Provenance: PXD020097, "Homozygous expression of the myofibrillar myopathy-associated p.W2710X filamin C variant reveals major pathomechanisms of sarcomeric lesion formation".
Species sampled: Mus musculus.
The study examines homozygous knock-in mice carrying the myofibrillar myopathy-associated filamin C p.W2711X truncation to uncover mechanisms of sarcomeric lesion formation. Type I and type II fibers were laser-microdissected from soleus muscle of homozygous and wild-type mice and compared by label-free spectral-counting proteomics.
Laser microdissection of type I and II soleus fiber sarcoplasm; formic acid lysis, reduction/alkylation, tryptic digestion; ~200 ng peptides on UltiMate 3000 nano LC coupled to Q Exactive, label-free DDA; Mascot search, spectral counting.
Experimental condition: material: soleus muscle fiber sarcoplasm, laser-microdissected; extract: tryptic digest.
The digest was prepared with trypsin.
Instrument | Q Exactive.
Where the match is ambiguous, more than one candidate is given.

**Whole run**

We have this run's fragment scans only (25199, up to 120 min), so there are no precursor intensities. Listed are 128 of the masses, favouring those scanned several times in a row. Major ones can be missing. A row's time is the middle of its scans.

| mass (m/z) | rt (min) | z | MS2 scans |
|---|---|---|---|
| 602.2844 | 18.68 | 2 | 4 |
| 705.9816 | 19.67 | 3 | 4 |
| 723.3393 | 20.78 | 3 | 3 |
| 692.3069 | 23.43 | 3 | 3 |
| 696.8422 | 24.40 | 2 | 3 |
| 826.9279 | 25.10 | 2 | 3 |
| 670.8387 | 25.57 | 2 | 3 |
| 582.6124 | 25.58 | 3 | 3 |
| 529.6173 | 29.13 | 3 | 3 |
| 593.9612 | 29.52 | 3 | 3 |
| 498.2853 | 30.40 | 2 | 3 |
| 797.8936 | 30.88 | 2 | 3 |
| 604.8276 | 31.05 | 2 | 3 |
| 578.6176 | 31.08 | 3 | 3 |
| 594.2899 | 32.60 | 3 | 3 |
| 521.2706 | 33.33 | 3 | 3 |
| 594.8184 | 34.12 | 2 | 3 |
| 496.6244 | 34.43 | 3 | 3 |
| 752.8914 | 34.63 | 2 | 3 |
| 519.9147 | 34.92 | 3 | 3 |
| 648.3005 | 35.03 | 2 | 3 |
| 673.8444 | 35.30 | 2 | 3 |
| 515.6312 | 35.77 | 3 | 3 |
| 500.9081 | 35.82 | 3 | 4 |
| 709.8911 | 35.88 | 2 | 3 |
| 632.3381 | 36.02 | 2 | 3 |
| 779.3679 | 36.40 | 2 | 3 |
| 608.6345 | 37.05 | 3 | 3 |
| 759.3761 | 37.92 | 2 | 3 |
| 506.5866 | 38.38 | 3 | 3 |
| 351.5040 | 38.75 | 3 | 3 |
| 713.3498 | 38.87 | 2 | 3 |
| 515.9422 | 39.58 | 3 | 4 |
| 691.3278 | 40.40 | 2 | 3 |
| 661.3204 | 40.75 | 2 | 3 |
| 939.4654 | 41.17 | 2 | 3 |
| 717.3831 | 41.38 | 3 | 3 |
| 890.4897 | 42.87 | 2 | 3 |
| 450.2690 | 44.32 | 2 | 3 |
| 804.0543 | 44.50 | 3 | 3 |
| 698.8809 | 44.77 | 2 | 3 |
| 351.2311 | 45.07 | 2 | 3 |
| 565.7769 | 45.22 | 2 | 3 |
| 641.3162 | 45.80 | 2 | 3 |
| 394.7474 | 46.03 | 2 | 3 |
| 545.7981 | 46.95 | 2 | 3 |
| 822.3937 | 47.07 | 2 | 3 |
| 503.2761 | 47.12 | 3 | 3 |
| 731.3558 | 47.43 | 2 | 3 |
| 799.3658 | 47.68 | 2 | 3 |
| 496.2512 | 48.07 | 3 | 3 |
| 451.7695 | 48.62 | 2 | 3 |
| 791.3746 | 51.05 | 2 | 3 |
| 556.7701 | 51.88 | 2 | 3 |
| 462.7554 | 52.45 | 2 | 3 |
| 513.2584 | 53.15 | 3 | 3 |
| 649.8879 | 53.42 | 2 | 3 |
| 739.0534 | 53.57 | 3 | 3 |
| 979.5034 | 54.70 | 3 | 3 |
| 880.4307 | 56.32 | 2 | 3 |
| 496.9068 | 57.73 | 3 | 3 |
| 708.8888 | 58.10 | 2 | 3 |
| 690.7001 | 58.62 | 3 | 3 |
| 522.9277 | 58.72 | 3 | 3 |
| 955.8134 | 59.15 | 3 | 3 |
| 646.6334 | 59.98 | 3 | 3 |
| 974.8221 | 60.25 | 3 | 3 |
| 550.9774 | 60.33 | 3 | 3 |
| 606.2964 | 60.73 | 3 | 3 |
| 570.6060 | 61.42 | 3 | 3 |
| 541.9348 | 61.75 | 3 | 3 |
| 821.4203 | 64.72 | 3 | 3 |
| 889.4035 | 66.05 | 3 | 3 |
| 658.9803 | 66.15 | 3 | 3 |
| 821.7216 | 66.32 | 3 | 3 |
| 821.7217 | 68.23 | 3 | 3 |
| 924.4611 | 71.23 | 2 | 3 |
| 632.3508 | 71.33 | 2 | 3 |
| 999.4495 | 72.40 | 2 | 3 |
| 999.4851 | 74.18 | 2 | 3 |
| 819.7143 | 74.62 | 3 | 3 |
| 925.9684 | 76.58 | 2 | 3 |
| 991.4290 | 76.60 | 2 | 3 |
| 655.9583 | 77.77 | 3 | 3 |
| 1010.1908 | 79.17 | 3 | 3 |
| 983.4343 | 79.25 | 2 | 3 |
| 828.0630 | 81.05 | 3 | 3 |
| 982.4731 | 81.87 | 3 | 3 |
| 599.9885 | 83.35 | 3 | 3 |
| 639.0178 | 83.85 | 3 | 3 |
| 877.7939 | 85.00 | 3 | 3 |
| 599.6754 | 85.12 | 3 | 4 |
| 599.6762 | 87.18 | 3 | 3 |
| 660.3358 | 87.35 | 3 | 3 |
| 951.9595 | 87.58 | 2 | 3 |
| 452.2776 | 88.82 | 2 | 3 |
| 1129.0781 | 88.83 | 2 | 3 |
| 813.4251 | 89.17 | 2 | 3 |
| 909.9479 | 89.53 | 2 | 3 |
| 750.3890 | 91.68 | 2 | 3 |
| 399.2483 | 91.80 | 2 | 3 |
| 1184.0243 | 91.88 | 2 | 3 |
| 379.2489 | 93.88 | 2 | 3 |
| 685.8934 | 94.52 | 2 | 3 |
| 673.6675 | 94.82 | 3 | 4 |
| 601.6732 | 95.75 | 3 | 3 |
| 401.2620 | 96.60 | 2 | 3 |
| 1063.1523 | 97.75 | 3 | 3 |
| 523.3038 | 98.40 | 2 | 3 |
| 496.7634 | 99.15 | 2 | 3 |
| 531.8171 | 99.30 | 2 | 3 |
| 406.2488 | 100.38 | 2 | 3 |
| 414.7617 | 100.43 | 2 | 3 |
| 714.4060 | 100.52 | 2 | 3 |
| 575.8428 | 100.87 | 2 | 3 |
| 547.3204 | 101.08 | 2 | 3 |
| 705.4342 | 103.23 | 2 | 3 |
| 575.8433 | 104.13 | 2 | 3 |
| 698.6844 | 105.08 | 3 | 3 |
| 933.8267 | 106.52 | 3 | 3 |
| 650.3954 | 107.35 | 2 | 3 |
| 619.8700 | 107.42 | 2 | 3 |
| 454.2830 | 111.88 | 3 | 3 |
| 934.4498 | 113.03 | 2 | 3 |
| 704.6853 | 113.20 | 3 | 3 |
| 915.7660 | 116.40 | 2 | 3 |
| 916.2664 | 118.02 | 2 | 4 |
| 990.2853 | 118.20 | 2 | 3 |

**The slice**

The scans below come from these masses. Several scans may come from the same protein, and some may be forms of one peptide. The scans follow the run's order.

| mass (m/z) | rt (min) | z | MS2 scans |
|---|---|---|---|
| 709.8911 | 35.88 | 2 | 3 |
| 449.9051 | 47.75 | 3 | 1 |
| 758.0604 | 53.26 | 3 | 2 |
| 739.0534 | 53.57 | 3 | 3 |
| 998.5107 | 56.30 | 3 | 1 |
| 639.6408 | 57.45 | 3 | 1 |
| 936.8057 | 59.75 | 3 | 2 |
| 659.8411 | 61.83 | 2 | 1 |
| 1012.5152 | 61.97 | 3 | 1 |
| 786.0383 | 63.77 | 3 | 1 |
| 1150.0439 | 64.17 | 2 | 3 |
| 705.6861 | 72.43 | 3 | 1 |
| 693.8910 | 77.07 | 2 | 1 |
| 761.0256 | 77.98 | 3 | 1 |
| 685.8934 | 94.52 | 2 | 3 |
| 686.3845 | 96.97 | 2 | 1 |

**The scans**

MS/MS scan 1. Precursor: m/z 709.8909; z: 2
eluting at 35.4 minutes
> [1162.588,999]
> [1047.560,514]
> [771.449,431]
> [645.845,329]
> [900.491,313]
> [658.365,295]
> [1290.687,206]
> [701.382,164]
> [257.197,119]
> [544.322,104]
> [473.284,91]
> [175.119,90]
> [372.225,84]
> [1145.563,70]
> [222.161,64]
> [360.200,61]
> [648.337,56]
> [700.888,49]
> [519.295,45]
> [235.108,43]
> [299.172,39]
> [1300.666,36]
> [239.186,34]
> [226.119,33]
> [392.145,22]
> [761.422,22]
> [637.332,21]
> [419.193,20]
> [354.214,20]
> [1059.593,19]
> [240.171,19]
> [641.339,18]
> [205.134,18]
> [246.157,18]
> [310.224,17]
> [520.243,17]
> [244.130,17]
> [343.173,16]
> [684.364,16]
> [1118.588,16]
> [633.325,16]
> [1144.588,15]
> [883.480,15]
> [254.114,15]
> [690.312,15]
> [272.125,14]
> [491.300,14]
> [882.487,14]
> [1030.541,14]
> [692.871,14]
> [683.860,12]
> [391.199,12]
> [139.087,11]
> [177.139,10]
Top candidate: KKDFELNALNAR - secure
Fragment ions: 1162.588 is y10, 1047.560 is y9, 771.449 is y7, 645.845 is y11^2+, 900.491 is y8, 658.365 is y6, 1290.687 is y11, 701.382 is precursor-NH3^2+, 257.197 is b2, 544.322 is y5, 473.284 is y4, 175.119 is y1, 372.225 is b3, 1145.563 is y10-NH3, 360.200 is y3, 648.337 is b5, 700.888 is precursor-H2O^2+, 519.295 is b4, 299.172 is int. LNA, 239.186 is b2-H2O, 392.145 is int. DFE, 761.422 is b6, 637.332 is y11-NH3^2+, 354.214 is b3-H2O, 1059.593 is b9, 240.171 is b2-NH3, 641.339 is y6-NH3, 246.157 is y2, 520.243 is int. KDFE, 244.130 is int. KD, 343.173 is y3-NH3, 491.300 is a4, 882.487 is y8-H2O, 1030.541 is y9-NH3, 391.199 is int. KDF

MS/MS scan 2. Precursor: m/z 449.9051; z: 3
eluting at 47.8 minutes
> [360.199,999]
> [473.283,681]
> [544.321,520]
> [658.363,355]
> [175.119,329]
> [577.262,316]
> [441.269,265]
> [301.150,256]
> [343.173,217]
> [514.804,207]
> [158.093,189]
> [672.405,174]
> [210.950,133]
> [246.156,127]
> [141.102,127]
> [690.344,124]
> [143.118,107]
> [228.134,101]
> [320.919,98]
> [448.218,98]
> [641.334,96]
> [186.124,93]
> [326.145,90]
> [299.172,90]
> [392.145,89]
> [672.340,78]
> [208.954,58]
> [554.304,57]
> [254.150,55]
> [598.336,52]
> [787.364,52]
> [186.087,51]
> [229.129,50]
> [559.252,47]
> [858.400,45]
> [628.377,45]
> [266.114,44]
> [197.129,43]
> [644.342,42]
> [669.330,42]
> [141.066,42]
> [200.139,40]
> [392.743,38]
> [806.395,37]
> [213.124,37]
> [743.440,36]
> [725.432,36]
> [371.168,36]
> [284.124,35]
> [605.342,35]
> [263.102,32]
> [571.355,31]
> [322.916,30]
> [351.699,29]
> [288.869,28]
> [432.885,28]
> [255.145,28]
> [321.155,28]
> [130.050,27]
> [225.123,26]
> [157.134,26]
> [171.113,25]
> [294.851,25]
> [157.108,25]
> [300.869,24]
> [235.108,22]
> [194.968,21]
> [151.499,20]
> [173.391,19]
Relative to scan 1, this peptide measures about 71.07 Da lighter. Recurring here: that scan's y1, y2, y3, y4, y5 and y6. Shifted by that mass: scan 1's b2 to 186.124 (b1 here), b3 to 301.150 (b2 here), b4 to 448.218 (b3 here), b5 to 577.262 (b4 here), b6 to 690.344 (b5 here).
Top candidate: [+57.0215]-KDFELNALNAR - probable
Fragment ions: 360.199 is y3, 473.283 is y4, 544.321 is y5, 658.363 is y6, 175.119 is y1, 577.262 is b4, 301.150 is b2, 343.173 is y3-NH3, 158.093 is y1-NH3, 246.156 is y2, 690.344 is b5, 228.134 is int. LN, 448.218 is b3, 641.334 is y6-NH3, 186.124 is b1, 299.172 is int. LNA, 392.145 is int. DFE, 672.340 is b5-H2O, 787.364 is b6-NH3, 186.087 is int. NA, 229.129 is y2-NH3, 559.252 is b4-H2O, 858.400 is b7-NH3, 200.139 is int. LN-CO, 284.124 is b2-NH3, 263.102 is int. DF, 157.108 is y1-H2O, 235.108 is int. DF-CO

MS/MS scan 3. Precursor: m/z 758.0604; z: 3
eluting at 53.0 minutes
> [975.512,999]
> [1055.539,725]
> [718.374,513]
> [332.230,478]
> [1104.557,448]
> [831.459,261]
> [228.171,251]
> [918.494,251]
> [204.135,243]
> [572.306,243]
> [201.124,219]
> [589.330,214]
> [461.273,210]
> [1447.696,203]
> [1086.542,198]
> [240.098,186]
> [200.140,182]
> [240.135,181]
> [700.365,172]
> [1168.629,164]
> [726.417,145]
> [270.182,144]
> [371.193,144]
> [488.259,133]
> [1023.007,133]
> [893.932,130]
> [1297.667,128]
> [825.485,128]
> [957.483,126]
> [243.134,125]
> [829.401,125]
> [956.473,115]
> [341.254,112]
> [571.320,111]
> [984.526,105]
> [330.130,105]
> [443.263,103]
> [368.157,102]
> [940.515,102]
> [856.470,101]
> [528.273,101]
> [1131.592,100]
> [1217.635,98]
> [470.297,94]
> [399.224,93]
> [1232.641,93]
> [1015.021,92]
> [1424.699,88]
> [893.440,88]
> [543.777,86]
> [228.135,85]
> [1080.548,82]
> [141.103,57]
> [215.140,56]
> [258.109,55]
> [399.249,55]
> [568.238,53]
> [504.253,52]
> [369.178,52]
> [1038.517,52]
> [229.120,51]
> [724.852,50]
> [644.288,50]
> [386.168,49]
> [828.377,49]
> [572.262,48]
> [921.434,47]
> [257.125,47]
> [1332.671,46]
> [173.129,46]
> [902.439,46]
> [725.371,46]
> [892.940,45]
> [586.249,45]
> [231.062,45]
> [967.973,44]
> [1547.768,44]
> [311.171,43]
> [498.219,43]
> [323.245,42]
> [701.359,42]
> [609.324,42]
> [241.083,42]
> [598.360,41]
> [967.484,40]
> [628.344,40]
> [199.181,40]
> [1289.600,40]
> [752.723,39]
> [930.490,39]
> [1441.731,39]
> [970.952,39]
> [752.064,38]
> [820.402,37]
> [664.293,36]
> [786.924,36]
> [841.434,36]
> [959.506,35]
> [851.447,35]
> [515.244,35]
Top candidate: VKLEQQVDDLEGSLEQEKK[+57.0215] - favoured / VKLEQQVDDLEGSLEQEK[+57.0215]K - outside chance
Same sequence; the site is what is uncertain.
Fragment ions for the leading candidate: 975.512 is y8, 1055.539 is b9, 718.374 is y5, 332.230 is y2, 1104.557 is y9, 831.459 is y6, 228.171 is b2, 918.494 is y7, 204.135 is y1, 572.306 is y4-NH3, 201.124 is int. SL, 589.330 is y4, 461.273 is y3, 1447.696 is y12, 1086.542 is y9-H2O, 240.098 is int. EQ-H2O, 200.140 is int. QV-CO, 700.365 is y5-H2O, 1168.629 is b10, 726.417 is b6, 371.193 is int. LEQ, 488.259 is y8^2+, 1023.007 is y17^2+, 1297.667 is b11, 825.485 is b7, 243.134 is int. LE, 829.401 is y14-NH3^2+, 341.254 is b3, 571.320 is y4-H2O, 330.130 is int. VDD, 443.263 is y3-H2O, 368.157 is int. EQQ-H2O, 940.515 is b8, 528.273 is b9^2+, 1217.635 is y10, 470.297 is b4, 1424.699 is b13-NH3, 893.440 is y15-H2O^2+ isotope, 543.777 is y9-H2O^2+, 228.135 is int. QV, 215.140 is int. LE-CO, 258.109 is int. EQ, 1038.517 is b9-NH3, 229.120 is int. DL, 386.168 is int. EQQ, 257.125 is int. QQ, 1332.671 is y11, 173.129 is int. SL-CO, 892.940 is y15-H2O^2+, 231.062 is int. DD, 323.245 is b3-H2O, 609.324 is y10^2+, 598.360 is b5, 1441.731 is b13, 752.064 is precursor-H2O^3+, 515.244 is int. EQEK

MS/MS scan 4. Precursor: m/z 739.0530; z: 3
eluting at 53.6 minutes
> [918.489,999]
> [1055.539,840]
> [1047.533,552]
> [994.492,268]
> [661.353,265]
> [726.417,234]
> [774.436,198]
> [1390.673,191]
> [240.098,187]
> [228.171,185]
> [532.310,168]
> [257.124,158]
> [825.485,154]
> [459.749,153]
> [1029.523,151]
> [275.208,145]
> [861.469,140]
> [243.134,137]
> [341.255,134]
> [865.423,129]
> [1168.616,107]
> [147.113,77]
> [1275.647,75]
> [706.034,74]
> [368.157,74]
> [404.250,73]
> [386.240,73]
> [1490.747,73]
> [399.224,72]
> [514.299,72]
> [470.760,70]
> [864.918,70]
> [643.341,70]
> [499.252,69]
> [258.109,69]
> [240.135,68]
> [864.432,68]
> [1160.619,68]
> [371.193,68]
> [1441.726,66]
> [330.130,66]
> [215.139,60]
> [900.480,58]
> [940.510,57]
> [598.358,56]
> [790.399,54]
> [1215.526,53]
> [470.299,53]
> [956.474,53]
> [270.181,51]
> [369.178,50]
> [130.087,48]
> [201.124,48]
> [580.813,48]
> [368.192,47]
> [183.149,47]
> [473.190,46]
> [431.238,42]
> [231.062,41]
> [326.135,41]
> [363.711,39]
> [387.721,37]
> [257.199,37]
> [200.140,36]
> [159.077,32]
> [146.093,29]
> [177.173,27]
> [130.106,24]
Top candidate: VKLEQQVDDLEGSLEQEKK - secure
Fragment ions: 918.489 is y8, 1055.539 is b9, 1047.533 is y9, 994.492 is y17^2+, 661.353 is y5, 726.417 is b6, 774.436 is y6, 1390.673 is y12, 240.098 is int. EQ-H2O, 228.171 is b2, 532.310 is y4, 257.124 is int. QQ, 825.485 is b7, 459.749 is y8^2+, 1029.523 is y9-H2O, 275.208 is y2, 861.469 is y7, 243.134 is int. LE, 341.255 is b3, 865.423 is y15-NH3^2+ isotope, 1168.616 is b10, 147.113 is y1, 1275.647 is y11, 706.034 is y18^3+, 404.250 is y3, 386.240 is y3-H2O, 514.299 is y4-H2O, 470.760 is b8^2+, 864.918 is y15-NH3^2+, 643.341 is y5-H2O, 499.252 is int. LEQQ, 258.109 is int. EQ, 864.432 is y15-H2O^2+, 1160.619 is y10, 371.193 is int. LEQ, 1441.726 is b13, 330.130 is int. VDD, 215.139 is int. LE-CO, 900.480 is y8-H2O, 940.510 is b8, 598.358 is b5, 470.299 is b4, 130.087 is y1-NH3, 201.124 is int. SL, 580.813 is y10^2+, 473.190 is int. DDLE, 431.238 is y7^2+, 231.062 is int. DD, 363.711 is b6^2+, 387.721 is y6^2+, 257.199 is y2-H2O

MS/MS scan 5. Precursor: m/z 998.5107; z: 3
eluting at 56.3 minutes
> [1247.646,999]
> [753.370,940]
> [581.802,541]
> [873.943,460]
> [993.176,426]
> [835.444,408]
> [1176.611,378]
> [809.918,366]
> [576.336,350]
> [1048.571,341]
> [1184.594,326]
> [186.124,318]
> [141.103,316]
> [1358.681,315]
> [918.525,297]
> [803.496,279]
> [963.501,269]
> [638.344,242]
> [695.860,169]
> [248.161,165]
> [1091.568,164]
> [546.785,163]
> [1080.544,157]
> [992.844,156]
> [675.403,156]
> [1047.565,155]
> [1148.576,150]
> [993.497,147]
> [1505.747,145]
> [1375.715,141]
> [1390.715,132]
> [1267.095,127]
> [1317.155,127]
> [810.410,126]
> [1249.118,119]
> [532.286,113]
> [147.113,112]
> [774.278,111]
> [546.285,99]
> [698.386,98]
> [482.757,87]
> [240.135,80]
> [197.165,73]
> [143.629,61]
Top candidate: [+57.0215]-KALQEAHQQALDDLQAEEDKVNTLTK - probable
Fragment ions: 1247.646 is y11, 753.370 is b13^2+, 581.802 is b10^2+, 873.943 is b15^2+, 993.176 is precursor-NH3^3+ isotope, 835.444 is b7, 1176.611 is y10, 809.918 is b14^2+, 576.336 is y5, 186.124 is b1, 1358.681 is y12-NH3, 918.525 is y8, 803.496 is y7, 963.501 is b8, 638.344 is b11^2+, 695.860 is b12^2+, 248.161 is y2, 1091.568 is b9, 992.844 is precursor-NH3^3+, 675.403 is y6, 1047.565 is y9, 1148.576 is y20^2+, 1505.747 is b13, 1375.715 is y12, 1390.715 is b12, 1317.155 is b23^2+, 147.113 is y1, 546.285 is b9^2+, 698.386 is b6, 240.135 is b2-NH3

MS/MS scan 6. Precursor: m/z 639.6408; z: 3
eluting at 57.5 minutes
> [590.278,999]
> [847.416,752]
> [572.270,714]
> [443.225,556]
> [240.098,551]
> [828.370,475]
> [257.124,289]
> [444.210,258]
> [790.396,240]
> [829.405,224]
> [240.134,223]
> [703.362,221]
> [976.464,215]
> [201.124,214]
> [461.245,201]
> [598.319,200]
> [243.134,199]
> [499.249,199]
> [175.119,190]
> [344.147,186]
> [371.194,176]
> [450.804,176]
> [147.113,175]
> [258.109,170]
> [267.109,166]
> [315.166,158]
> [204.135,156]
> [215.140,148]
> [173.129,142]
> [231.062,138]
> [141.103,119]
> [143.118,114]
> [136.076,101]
Top candidate: LEQQVDDLEGSLEQE[+57.0215]K - uncertain / LEQQVDDLEGSLEQEK[+57.0215] - outside chance
Same sequence; the site is what is uncertain.
Fragment ions for the leading candidate: 590.278 is y4, 847.416 is y7, 572.270 is y4-H2O, 443.225 is y3-H2O, 240.098 is int. EQ-H2O, 828.370 is b7, 257.124 is int. QQ, 444.210 is y3-NH3, 790.396 is y6, 829.405 is y7-H2O, 703.362 is y5, 976.464 is y8, 201.124 is int. SL, 598.319 is b5, 243.134 is b2, 499.249 is b4, 344.147 is int. DDL, 371.194 is b3, 147.113 is y1, 258.109 is int. EQ, 315.166 is y2-H2O, 215.140 is a2, 173.129 is int. SL-CO, 231.062 is int. DD

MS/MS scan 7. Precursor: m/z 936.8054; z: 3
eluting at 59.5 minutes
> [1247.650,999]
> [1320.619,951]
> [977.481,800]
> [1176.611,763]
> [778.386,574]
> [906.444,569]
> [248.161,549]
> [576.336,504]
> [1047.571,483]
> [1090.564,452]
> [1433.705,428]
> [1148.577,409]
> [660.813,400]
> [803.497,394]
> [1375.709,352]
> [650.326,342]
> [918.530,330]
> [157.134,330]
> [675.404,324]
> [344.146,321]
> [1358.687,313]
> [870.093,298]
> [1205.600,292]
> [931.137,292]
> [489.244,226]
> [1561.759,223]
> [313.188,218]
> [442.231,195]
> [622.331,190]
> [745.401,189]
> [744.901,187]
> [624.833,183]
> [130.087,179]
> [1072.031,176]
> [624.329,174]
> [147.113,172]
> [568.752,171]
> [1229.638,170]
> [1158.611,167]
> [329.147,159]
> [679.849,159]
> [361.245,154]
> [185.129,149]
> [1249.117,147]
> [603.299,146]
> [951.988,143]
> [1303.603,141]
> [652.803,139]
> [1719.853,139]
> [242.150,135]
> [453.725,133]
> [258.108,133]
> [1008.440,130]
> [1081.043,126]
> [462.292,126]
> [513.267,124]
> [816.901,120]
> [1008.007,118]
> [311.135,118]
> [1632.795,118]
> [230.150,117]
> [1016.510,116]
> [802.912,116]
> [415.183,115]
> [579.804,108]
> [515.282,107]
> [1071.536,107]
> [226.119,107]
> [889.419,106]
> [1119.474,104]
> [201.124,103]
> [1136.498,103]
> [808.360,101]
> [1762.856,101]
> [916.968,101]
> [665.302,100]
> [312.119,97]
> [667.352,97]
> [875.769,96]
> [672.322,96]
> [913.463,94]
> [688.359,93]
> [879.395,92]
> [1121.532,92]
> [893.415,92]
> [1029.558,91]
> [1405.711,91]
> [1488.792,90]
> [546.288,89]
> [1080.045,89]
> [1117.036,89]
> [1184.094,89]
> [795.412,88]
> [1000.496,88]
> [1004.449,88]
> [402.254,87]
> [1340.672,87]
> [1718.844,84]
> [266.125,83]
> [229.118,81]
Against scan 5, this peptide measures about 185.12 Da lighter. Shared peaks include that scan's y6, y7, y8, y9, y10, y11, y12 and y20^2+. Shifted by that mass, divided by the ion's charge: that scan's b6 to 513.267 (b5 here), b7 to 650.326 (b6 here), b8 to 778.386 (b7 here), b9 to 906.444 (b8 here), b9^2+ to 453.725 (b8^2+ here).
Top candidate: ALQEAHQQALDDLQAEEDKVNTLTK - secure
Fragment ions: 1247.650 is y11, 1320.619 is b12, 977.481 is b9, 1176.611 is y10, 778.386 is b7, 906.444 is b8, 248.161 is y2, 576.336 is y5, 1047.571 is y9, 1090.564 is b10, 1433.705 is b13, 1148.577 is y20^2+, 660.813 is b12^2+, 803.497 is y7, 1375.709 is y12, 650.326 is b6, 918.530 is y8, 157.134 is a2, 675.404 is y6, 344.146 is int. LDD, 1358.687 is y12-NH3, 1205.600 is b11, 931.137 is precursor-NH3^3+, 489.244 is b9^2+, 1561.759 is b14, 313.188 is b3, 442.231 is b4, 622.331 is a6, 745.401 is y13^2+ isotope, 744.901 is y13^2+, 624.833 is y11^2+ isotope, 130.087 is y1-NH3, 1072.031 is y19-NH3^2+ isotope, 624.329 is y11^2+, 147.113 is y1, 1229.638 is y11-H2O, 1158.611 is y10-H2O, 329.147 is int. QEA, 679.849 is y12-NH3^2+, 361.245 is y3, 185.129 is b2, 603.299 is b11^2+, 951.988 is y17^2+, 1303.603 is b12-NH3, 1719.853 is y15 isotope, 242.150 is int. LQ, 453.725 is b8^2+, 258.108 is int. QE, 462.292 is y4, 513.267 is b5, 816.901 is b15^2+, 311.135 is int. QEA-H2O, 1632.795 is b15, 230.150 is y2-H2O, 415.183 is int. ALDD, 579.804 is y10-H2O^2+, 515.282 is y9-H2O^2+, 1071.536 is y19-NH3^2+, 889.419 is b8-NH3, 201.124 is int. LD-CO, 688.359 is y12^2+, 1029.558 is y9-H2O, 1405.711 is a13, 1488.792 is y13, 1080.045 is y19^2+, 1117.036 is b20^2+, 1184.094 is y21^2+, 402.254 is y7^2+, 1718.844 is y15, 266.125 is int. HQ, 229.118 is int. LD

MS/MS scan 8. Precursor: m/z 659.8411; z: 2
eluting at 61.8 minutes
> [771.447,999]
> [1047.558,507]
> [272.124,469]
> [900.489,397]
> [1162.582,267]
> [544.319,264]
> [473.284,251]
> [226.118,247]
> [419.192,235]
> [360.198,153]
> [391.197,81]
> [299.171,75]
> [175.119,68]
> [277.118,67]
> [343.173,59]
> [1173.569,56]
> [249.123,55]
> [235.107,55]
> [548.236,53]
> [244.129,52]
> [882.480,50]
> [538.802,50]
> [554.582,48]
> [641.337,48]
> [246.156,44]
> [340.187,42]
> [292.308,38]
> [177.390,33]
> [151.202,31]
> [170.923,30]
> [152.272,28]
Against scan 2, the neutral mass is about 29.03 Da lighter. The peaks in common include scan 2's y1, y2, y3, y4 and y5. Shifted by that mass: that scan's b2 to 272.124, b3 to 419.192, b4 to 548.236.
Top candidate: K[+27.9949]DFELNALNAR - probable / [+27.9949]-KDFELNALNAR - outside chance
Same sequence; the site is what is uncertain.
Fragment ions for the leading candidate: 771.447 is y7, 1047.558 is y9, 272.124 is b2, 900.489 is y8, 1162.582 is y10, 544.319 is y5, 473.284 is y4, 419.192 is b3, 360.198 is y3, 391.197 is a3, 299.171 is int. LNA, 175.119 is y1, 277.118 is int. FE, 343.173 is y3-NH3, 249.123 is int. FE-CO, 548.236 is b4, 244.129 is a2, 882.480 is y8-H2O, 641.337 is y6-NH3, 246.156 is y2

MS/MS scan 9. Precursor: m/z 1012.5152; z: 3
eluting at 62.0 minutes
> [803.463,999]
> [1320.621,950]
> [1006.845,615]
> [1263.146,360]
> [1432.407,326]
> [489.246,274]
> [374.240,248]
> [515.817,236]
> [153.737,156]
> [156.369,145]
Top candidate: ALQEAHQQALDDLQAEEDKVNTLTK[+27.9949]AK - outside chance / ALQEAHQQALDDLQAEEDKVNTLTKAK[+27.9949] - outside chance
Same sequence; the site is what is uncertain.
Fragment ions for the leading candidate: 803.463 is y7, 1320.621 is b12, 1006.845 is precursor-NH3^3+, 489.246 is b9^2+, 374.240 is y3, 515.817 is y9^2+

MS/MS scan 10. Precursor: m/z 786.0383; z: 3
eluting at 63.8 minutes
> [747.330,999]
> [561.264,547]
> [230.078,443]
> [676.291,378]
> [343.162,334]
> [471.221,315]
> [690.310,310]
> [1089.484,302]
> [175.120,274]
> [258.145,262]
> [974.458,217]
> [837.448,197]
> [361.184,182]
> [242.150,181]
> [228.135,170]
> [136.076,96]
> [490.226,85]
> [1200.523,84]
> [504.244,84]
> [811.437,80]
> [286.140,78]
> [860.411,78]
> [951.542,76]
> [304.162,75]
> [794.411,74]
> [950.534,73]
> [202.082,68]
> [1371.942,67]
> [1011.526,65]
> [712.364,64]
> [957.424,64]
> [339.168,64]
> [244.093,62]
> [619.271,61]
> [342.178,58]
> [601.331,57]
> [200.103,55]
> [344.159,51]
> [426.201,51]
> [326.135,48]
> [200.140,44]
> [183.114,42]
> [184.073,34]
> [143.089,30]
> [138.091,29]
Top candidate: NDLQLQVQAEQDNLADAEE[+57.0215]R - uncertain / NDLQLQVQAEQDNLADAE[+57.0215]ER - outside chance
Same sequence; the site is what is uncertain.
Fragment ions for the leading candidate: 747.330 is y6, 561.264 is y4, 230.078 is b2, 676.291 is y5, 343.162 is b3, 471.221 is b4, 1089.484 is y9, 175.120 is y1, 974.458 is y8, 361.184 is y2, 242.150 is int. LQ, 228.135 is int. QV, 490.226 is y3, 1200.523 is y10-NH3, 811.437 is b7, 860.411 is y7, 794.411 is b7-NH3, 202.082 is a2, 712.364 is b6, 957.424 is y8-NH3, 244.093 is int. QD, 200.103 is int. QA, 344.159 is y2-NH3, 326.135 is b3-NH3, 200.140 is int. QV-CO

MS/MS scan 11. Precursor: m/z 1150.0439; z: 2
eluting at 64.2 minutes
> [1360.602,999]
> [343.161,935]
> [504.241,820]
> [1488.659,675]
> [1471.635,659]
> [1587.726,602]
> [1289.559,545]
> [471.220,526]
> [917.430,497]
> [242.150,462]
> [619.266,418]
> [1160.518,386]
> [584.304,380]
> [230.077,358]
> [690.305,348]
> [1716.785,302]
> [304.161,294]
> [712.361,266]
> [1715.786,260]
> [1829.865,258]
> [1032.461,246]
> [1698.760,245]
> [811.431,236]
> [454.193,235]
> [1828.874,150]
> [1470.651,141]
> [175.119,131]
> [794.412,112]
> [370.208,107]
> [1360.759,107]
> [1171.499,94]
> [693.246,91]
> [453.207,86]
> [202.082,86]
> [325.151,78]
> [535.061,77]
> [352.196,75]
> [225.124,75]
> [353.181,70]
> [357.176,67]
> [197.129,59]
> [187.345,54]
Top candidate: NDLQLQVQAEQDNLADAEER - secure
Fragment ions: 1360.602 is y12, 343.161 is b3, 504.241 is y4, 1488.659 is y13, 1471.635 is y13-NH3, 1587.726 is y14, 1289.559 is y11, 471.220 is b4, 917.430 is y8, 242.150 is int. LQ, 619.266 is y5, 1160.518 is y10, 584.304 is b5, 230.077 is b2, 690.305 is y6, 1716.785 is y15 isotope, 304.161 is y2, 712.361 is b6, 1715.786 is y15, 1829.865 is y16 isotope, 1032.461 is y9, 1698.760 is y15-NH3, 811.431 is b7, 454.193 is b4-NH3, 1828.874 is y16, 1470.651 is y13-H2O, 175.119 is y1, 794.412 is b7-NH3, 370.208 is int. QLQ, 453.207 is b4-H2O, 202.082 is a2, 325.151 is b3-H2O, 357.176 is int. DLQ

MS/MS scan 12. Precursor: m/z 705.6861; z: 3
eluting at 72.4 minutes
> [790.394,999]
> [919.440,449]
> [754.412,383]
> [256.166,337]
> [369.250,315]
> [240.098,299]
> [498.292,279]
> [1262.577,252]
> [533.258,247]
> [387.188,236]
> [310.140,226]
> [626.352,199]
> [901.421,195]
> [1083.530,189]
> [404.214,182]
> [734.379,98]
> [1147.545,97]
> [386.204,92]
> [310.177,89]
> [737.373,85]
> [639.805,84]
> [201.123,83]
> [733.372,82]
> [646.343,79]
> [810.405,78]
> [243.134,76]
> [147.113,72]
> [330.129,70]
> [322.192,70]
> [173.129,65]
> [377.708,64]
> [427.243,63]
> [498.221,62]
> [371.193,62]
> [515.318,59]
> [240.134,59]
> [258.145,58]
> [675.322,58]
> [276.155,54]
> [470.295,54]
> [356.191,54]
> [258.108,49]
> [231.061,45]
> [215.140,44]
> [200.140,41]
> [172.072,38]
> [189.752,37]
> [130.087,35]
Top candidate: [+27.9949]-VKLEQQVDDLEGSLEQEK - favoured / VK[+27.9949]LEQQVDDLEGSLEQEK - outside chance
Same sequence; the site is what is uncertain.
Fragment ions for the leading candidate: 790.394 is y7, 919.440 is y8, 754.412 is b6, 256.166 is b2, 369.250 is b3, 240.098 is int. EQ-H2O, 498.292 is b4, 1262.577 is y11, 533.258 is y4, 387.188 is y3-NH3, 626.352 is b5, 901.421 is y8-H2O, 1083.530 is b9, 404.214 is y3, 1147.545 is y10, 386.204 is y3-H2O, 201.123 is int. SL, 733.372 is y6, 646.343 is y5, 243.134 is int. LE, 147.113 is y1, 330.129 is int. VDD, 173.129 is int. SL-CO, 377.708 is b6^2+, 427.243 is b7^2+, 371.193 is int. LEQ, 258.145 is y2-H2O, 276.155 is y2, 470.295 is a4, 356.191 is int. QQV, 258.108 is int. EQ, 231.061 is int. DD, 215.140 is int. LE-CO, 130.087 is y1-NH3

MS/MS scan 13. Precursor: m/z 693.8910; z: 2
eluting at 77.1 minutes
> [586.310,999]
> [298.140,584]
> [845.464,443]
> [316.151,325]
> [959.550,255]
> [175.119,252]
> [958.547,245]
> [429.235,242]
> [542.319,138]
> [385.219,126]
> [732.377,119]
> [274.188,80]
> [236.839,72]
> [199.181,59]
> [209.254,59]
Top candidate: DSLLIIQW[+15.9949]NIR - favoured
Fragment ions: 586.310 is y4-H2O, 298.140 is b3-H2O, 845.464 is y6, 316.151 is b3, 959.550 is y7 isotope, 175.119 is y1, 958.547 is y7, 429.235 is b4, 542.319 is b5, 385.219 is y3-NH3, 732.377 is y5

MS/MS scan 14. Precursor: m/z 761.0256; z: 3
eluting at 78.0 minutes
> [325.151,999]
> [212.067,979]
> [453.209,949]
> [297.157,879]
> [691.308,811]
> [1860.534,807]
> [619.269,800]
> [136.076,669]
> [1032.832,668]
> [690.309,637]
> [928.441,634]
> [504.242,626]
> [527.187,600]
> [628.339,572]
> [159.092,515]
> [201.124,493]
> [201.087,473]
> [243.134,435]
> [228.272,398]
Top candidate: ND[-18.0106]LQLQVQAEQDNLADAEER - uncertain
Fragment ions: 325.151 is b3, 212.067 is b2, 453.209 is b4, 297.157 is a3, 619.269 is y5, 690.309 is y6, 504.242 is y4, 201.087 is int. AE

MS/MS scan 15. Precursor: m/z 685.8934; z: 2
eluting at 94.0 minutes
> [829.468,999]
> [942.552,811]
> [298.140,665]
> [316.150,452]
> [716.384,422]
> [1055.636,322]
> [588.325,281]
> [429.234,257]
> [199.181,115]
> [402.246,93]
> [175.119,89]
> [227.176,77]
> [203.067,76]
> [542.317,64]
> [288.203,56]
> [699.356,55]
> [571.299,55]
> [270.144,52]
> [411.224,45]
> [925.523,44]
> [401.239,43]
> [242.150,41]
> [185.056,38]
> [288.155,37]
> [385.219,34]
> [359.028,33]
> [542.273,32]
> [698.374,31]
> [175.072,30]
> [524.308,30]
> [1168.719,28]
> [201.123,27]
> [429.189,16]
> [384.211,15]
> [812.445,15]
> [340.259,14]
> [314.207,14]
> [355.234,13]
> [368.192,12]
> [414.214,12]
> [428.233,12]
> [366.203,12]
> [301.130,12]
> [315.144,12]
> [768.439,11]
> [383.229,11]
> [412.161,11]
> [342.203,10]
Top candidate: DSLLIIQWNIR - secure
Fragment ions: 829.468 is y6, 942.552 is y7, 298.140 is b3-H2O, 316.150 is b3, 716.384 is y5, 1055.636 is y8, 588.325 is y4, 429.234 is b4, 199.181 is int. LL-CO, 402.246 is y3, 175.119 is y1, 227.176 is int. LL, 203.067 is b2, 542.317 is b5, 288.203 is y2, 699.356 is y5-NH3, 571.299 is y4-NH3, 411.224 is b4-H2O, 925.523 is y7-NH3, 401.239 is a4, 242.150 is int. IQ, 185.056 is b2-H2O, 288.155 is a3, 385.219 is y3-NH3, 542.273 is int. IQWN, 175.072 is a2, 524.308 is b5-H2O, 1168.719 is y9, 201.123 is int. SL, 429.189 is int. QWN, 812.445 is y6-NH3, 340.259 is int. LLI, 314.207 is int. SLL, 355.234 is int. IIQ, 414.214 is int. WNI, 428.233 is int. IQW, 301.130 is int. WN, 315.144 is int. QW

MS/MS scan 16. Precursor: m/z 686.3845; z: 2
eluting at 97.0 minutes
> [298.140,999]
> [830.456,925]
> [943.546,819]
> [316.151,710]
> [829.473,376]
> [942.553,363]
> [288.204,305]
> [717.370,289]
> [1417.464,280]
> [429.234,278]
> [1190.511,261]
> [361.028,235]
Against scan 15, the neutral mass is about 0.98 Da heavier. The peaks in common include scan 15's b3, b4 and y2. Moved by the same mass: scan 15's y5 to 717.370, y6 to 830.456, y7 to 943.546.
Top candidate: DSLLIIQWN[+0.9840]IR - probable
Fragment ions: 298.140 is b3-H2O, 830.456 is y6, 943.546 is y7, 316.151 is b3, 288.204 is y2, 717.370 is y5, 429.234 is b4

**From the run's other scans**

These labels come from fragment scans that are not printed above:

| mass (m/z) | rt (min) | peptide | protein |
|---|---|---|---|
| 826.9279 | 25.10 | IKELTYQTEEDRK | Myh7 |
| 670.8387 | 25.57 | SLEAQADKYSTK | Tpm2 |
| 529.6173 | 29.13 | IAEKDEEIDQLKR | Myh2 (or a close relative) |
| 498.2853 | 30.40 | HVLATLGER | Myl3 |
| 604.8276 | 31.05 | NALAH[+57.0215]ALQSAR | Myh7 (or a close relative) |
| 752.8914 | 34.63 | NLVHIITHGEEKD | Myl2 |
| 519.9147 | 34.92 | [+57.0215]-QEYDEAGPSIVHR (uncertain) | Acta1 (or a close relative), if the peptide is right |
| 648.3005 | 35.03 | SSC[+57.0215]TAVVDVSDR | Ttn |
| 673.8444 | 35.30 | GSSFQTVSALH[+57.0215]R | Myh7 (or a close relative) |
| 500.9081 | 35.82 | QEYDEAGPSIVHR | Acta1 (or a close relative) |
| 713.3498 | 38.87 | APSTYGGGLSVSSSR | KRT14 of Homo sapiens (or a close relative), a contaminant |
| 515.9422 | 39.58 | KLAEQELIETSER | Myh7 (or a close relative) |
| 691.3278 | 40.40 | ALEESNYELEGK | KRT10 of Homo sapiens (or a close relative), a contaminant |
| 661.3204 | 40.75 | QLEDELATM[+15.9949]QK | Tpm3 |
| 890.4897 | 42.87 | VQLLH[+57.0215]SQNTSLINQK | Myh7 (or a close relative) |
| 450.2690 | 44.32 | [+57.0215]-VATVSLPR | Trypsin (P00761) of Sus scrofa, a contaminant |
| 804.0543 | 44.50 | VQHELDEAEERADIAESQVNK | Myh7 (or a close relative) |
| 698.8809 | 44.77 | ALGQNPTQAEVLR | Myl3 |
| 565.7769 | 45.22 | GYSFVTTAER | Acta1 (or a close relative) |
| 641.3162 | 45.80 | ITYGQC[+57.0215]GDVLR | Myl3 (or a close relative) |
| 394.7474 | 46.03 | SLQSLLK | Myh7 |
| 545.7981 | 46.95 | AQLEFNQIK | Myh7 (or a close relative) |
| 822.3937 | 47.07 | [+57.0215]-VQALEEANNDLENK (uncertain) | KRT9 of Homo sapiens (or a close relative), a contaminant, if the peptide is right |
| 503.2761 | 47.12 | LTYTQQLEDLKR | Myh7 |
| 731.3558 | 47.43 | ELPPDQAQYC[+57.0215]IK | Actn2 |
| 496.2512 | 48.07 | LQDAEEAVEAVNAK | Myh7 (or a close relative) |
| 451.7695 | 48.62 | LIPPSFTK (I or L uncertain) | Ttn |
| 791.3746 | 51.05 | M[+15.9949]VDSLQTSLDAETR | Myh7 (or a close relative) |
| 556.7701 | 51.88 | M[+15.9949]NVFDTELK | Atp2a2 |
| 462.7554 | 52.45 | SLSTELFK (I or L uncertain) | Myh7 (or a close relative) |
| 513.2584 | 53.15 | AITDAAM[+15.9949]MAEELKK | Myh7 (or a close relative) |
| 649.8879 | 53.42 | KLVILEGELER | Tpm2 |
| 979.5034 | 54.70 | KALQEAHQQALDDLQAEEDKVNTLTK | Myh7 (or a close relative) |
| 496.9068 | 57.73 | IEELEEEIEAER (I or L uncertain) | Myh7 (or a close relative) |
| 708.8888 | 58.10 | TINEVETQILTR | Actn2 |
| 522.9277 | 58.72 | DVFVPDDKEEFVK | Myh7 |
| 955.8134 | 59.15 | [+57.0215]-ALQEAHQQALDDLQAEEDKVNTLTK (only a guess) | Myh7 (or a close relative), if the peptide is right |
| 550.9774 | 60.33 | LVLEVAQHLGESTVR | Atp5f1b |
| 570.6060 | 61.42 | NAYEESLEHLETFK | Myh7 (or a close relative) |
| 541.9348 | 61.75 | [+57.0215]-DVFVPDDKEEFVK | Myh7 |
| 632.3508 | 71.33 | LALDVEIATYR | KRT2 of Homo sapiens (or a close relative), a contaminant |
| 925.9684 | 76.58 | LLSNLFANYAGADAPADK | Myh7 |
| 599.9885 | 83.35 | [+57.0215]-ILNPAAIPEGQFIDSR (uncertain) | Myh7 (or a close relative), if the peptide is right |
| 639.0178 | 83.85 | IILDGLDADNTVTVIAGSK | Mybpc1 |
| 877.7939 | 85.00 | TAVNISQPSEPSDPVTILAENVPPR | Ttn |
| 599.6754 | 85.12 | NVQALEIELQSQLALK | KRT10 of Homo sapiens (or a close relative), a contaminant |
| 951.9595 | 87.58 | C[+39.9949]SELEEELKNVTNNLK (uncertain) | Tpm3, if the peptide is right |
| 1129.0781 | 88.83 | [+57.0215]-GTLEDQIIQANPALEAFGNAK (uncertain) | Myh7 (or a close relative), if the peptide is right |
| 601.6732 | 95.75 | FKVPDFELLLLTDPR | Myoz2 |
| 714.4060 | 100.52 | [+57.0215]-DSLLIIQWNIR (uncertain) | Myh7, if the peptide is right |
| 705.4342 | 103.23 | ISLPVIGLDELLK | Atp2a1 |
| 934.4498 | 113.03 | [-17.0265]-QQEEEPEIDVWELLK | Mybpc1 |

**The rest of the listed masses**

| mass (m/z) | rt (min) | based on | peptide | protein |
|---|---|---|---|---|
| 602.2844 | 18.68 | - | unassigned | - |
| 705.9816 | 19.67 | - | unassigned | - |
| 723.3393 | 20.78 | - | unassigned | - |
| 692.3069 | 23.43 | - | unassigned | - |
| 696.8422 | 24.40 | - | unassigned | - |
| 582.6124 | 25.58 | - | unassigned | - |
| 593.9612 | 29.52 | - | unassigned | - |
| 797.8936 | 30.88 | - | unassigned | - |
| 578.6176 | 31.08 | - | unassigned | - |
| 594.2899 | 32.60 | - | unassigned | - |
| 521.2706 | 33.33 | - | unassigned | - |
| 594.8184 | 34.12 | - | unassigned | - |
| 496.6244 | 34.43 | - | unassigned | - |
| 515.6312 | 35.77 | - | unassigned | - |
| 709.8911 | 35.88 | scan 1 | KKDFELNALNAR | Myh7 |
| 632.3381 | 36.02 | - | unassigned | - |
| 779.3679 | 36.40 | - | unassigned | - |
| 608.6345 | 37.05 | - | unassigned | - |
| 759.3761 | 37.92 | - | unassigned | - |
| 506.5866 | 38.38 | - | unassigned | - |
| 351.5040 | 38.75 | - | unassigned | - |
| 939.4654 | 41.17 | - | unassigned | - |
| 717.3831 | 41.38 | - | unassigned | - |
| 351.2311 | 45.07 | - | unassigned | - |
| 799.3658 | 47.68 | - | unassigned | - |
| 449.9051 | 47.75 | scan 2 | [+57.0215]-KDFELNALNAR | Myh7 |
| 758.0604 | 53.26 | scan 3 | VKLEQQVDDLEGSLEQEKK[+57.0215] (uncertain) | Myh7 (or a close relative), if the peptide is right |
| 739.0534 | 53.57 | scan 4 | VKLEQQVDDLEGSLEQEKK | Myh7 (or a close relative) |
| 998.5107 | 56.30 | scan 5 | [+57.0215]-KALQEAHQQALDDLQAEEDKVNTLTK | Myh7 (or a close relative) |
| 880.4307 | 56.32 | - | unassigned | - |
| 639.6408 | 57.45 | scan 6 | LEQQVDDLEGSLEQE[+57.0215]K (uncertain) | Myh7 (or a close relative), if the peptide is right |
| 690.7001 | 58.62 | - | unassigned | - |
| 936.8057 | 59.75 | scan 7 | ALQEAHQQALDDLQAEEDKVNTLTK | Myh7 (or a close relative) |
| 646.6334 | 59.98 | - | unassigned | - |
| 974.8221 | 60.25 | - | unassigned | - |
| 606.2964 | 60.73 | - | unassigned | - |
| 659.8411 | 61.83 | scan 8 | K[+27.9949]DFELNALNAR (site uncertain) | Myh7 |
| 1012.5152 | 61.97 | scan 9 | ALQEAHQQALDDLQAEEDKVNTLTK[+27.9949]AK (only a guess) | Myh7, if the peptide is right |
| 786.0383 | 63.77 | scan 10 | NDLQLQVQAEQDNLADAEE[+57.0215]R (uncertain) | Myh7, if the peptide is right |
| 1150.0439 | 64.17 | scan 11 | NDLQLQVQAEQDNLADAEER | Myh7 |
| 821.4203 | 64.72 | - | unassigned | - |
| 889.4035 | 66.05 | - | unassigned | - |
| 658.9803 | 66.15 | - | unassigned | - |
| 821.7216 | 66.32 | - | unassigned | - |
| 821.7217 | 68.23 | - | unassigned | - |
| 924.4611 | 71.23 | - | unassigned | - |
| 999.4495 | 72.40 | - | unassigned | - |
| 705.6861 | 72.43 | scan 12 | [+27.9949]-VKLEQQVDDLEGSLEQEK (site uncertain) | Myh7 (or a close relative) |
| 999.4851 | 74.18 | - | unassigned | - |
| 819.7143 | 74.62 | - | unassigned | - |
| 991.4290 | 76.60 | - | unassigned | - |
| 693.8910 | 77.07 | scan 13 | DSLLIIQW[+15.9949]NIR (uncertain) | Myh7, if the peptide is right |
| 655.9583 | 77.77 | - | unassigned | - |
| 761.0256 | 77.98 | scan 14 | ND[-18.0106]LQLQVQAEQDNLADAEER (only a guess) | Myh7, if the peptide is right |
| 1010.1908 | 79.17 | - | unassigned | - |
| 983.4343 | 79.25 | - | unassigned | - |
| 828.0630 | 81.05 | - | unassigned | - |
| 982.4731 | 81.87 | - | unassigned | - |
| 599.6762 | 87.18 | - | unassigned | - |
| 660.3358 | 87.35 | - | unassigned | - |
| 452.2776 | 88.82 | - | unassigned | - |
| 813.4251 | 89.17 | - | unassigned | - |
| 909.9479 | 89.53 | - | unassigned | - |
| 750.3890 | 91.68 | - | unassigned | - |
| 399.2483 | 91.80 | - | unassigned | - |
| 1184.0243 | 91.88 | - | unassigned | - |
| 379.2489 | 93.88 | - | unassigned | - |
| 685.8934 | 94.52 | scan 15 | DSLLIIQWNIR | Myh7 |
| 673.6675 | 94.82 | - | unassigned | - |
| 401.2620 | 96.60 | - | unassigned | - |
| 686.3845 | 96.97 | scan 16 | DSLLIIQWN[+0.9840]IR | Myh7 |
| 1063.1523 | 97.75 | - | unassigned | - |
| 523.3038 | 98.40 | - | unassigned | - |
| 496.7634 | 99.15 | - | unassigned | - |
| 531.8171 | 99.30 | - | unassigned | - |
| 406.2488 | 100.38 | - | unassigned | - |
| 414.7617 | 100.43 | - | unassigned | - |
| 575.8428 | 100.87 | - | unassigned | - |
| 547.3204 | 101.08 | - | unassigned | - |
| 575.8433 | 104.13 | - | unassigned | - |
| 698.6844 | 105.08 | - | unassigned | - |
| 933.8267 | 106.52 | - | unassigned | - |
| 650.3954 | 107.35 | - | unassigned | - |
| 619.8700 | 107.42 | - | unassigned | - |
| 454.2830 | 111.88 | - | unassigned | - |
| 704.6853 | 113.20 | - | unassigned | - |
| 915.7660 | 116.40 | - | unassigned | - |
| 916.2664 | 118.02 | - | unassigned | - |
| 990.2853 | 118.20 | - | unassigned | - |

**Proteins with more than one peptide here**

- Scans 1, 2, 4, 5, 7, 8, 11, 12, 15 and 16: 8 peptides of Myosin-7 (Myh7, Q91Z83). These scans cover residues 809-819, 885-904, 997-1022, 1025-1043 and 1082-1093 of its 1935 residues. 4 of the peptides could also come from a close relative. Scans 3, 6, 9, 10, 13 and 14 may belong here too.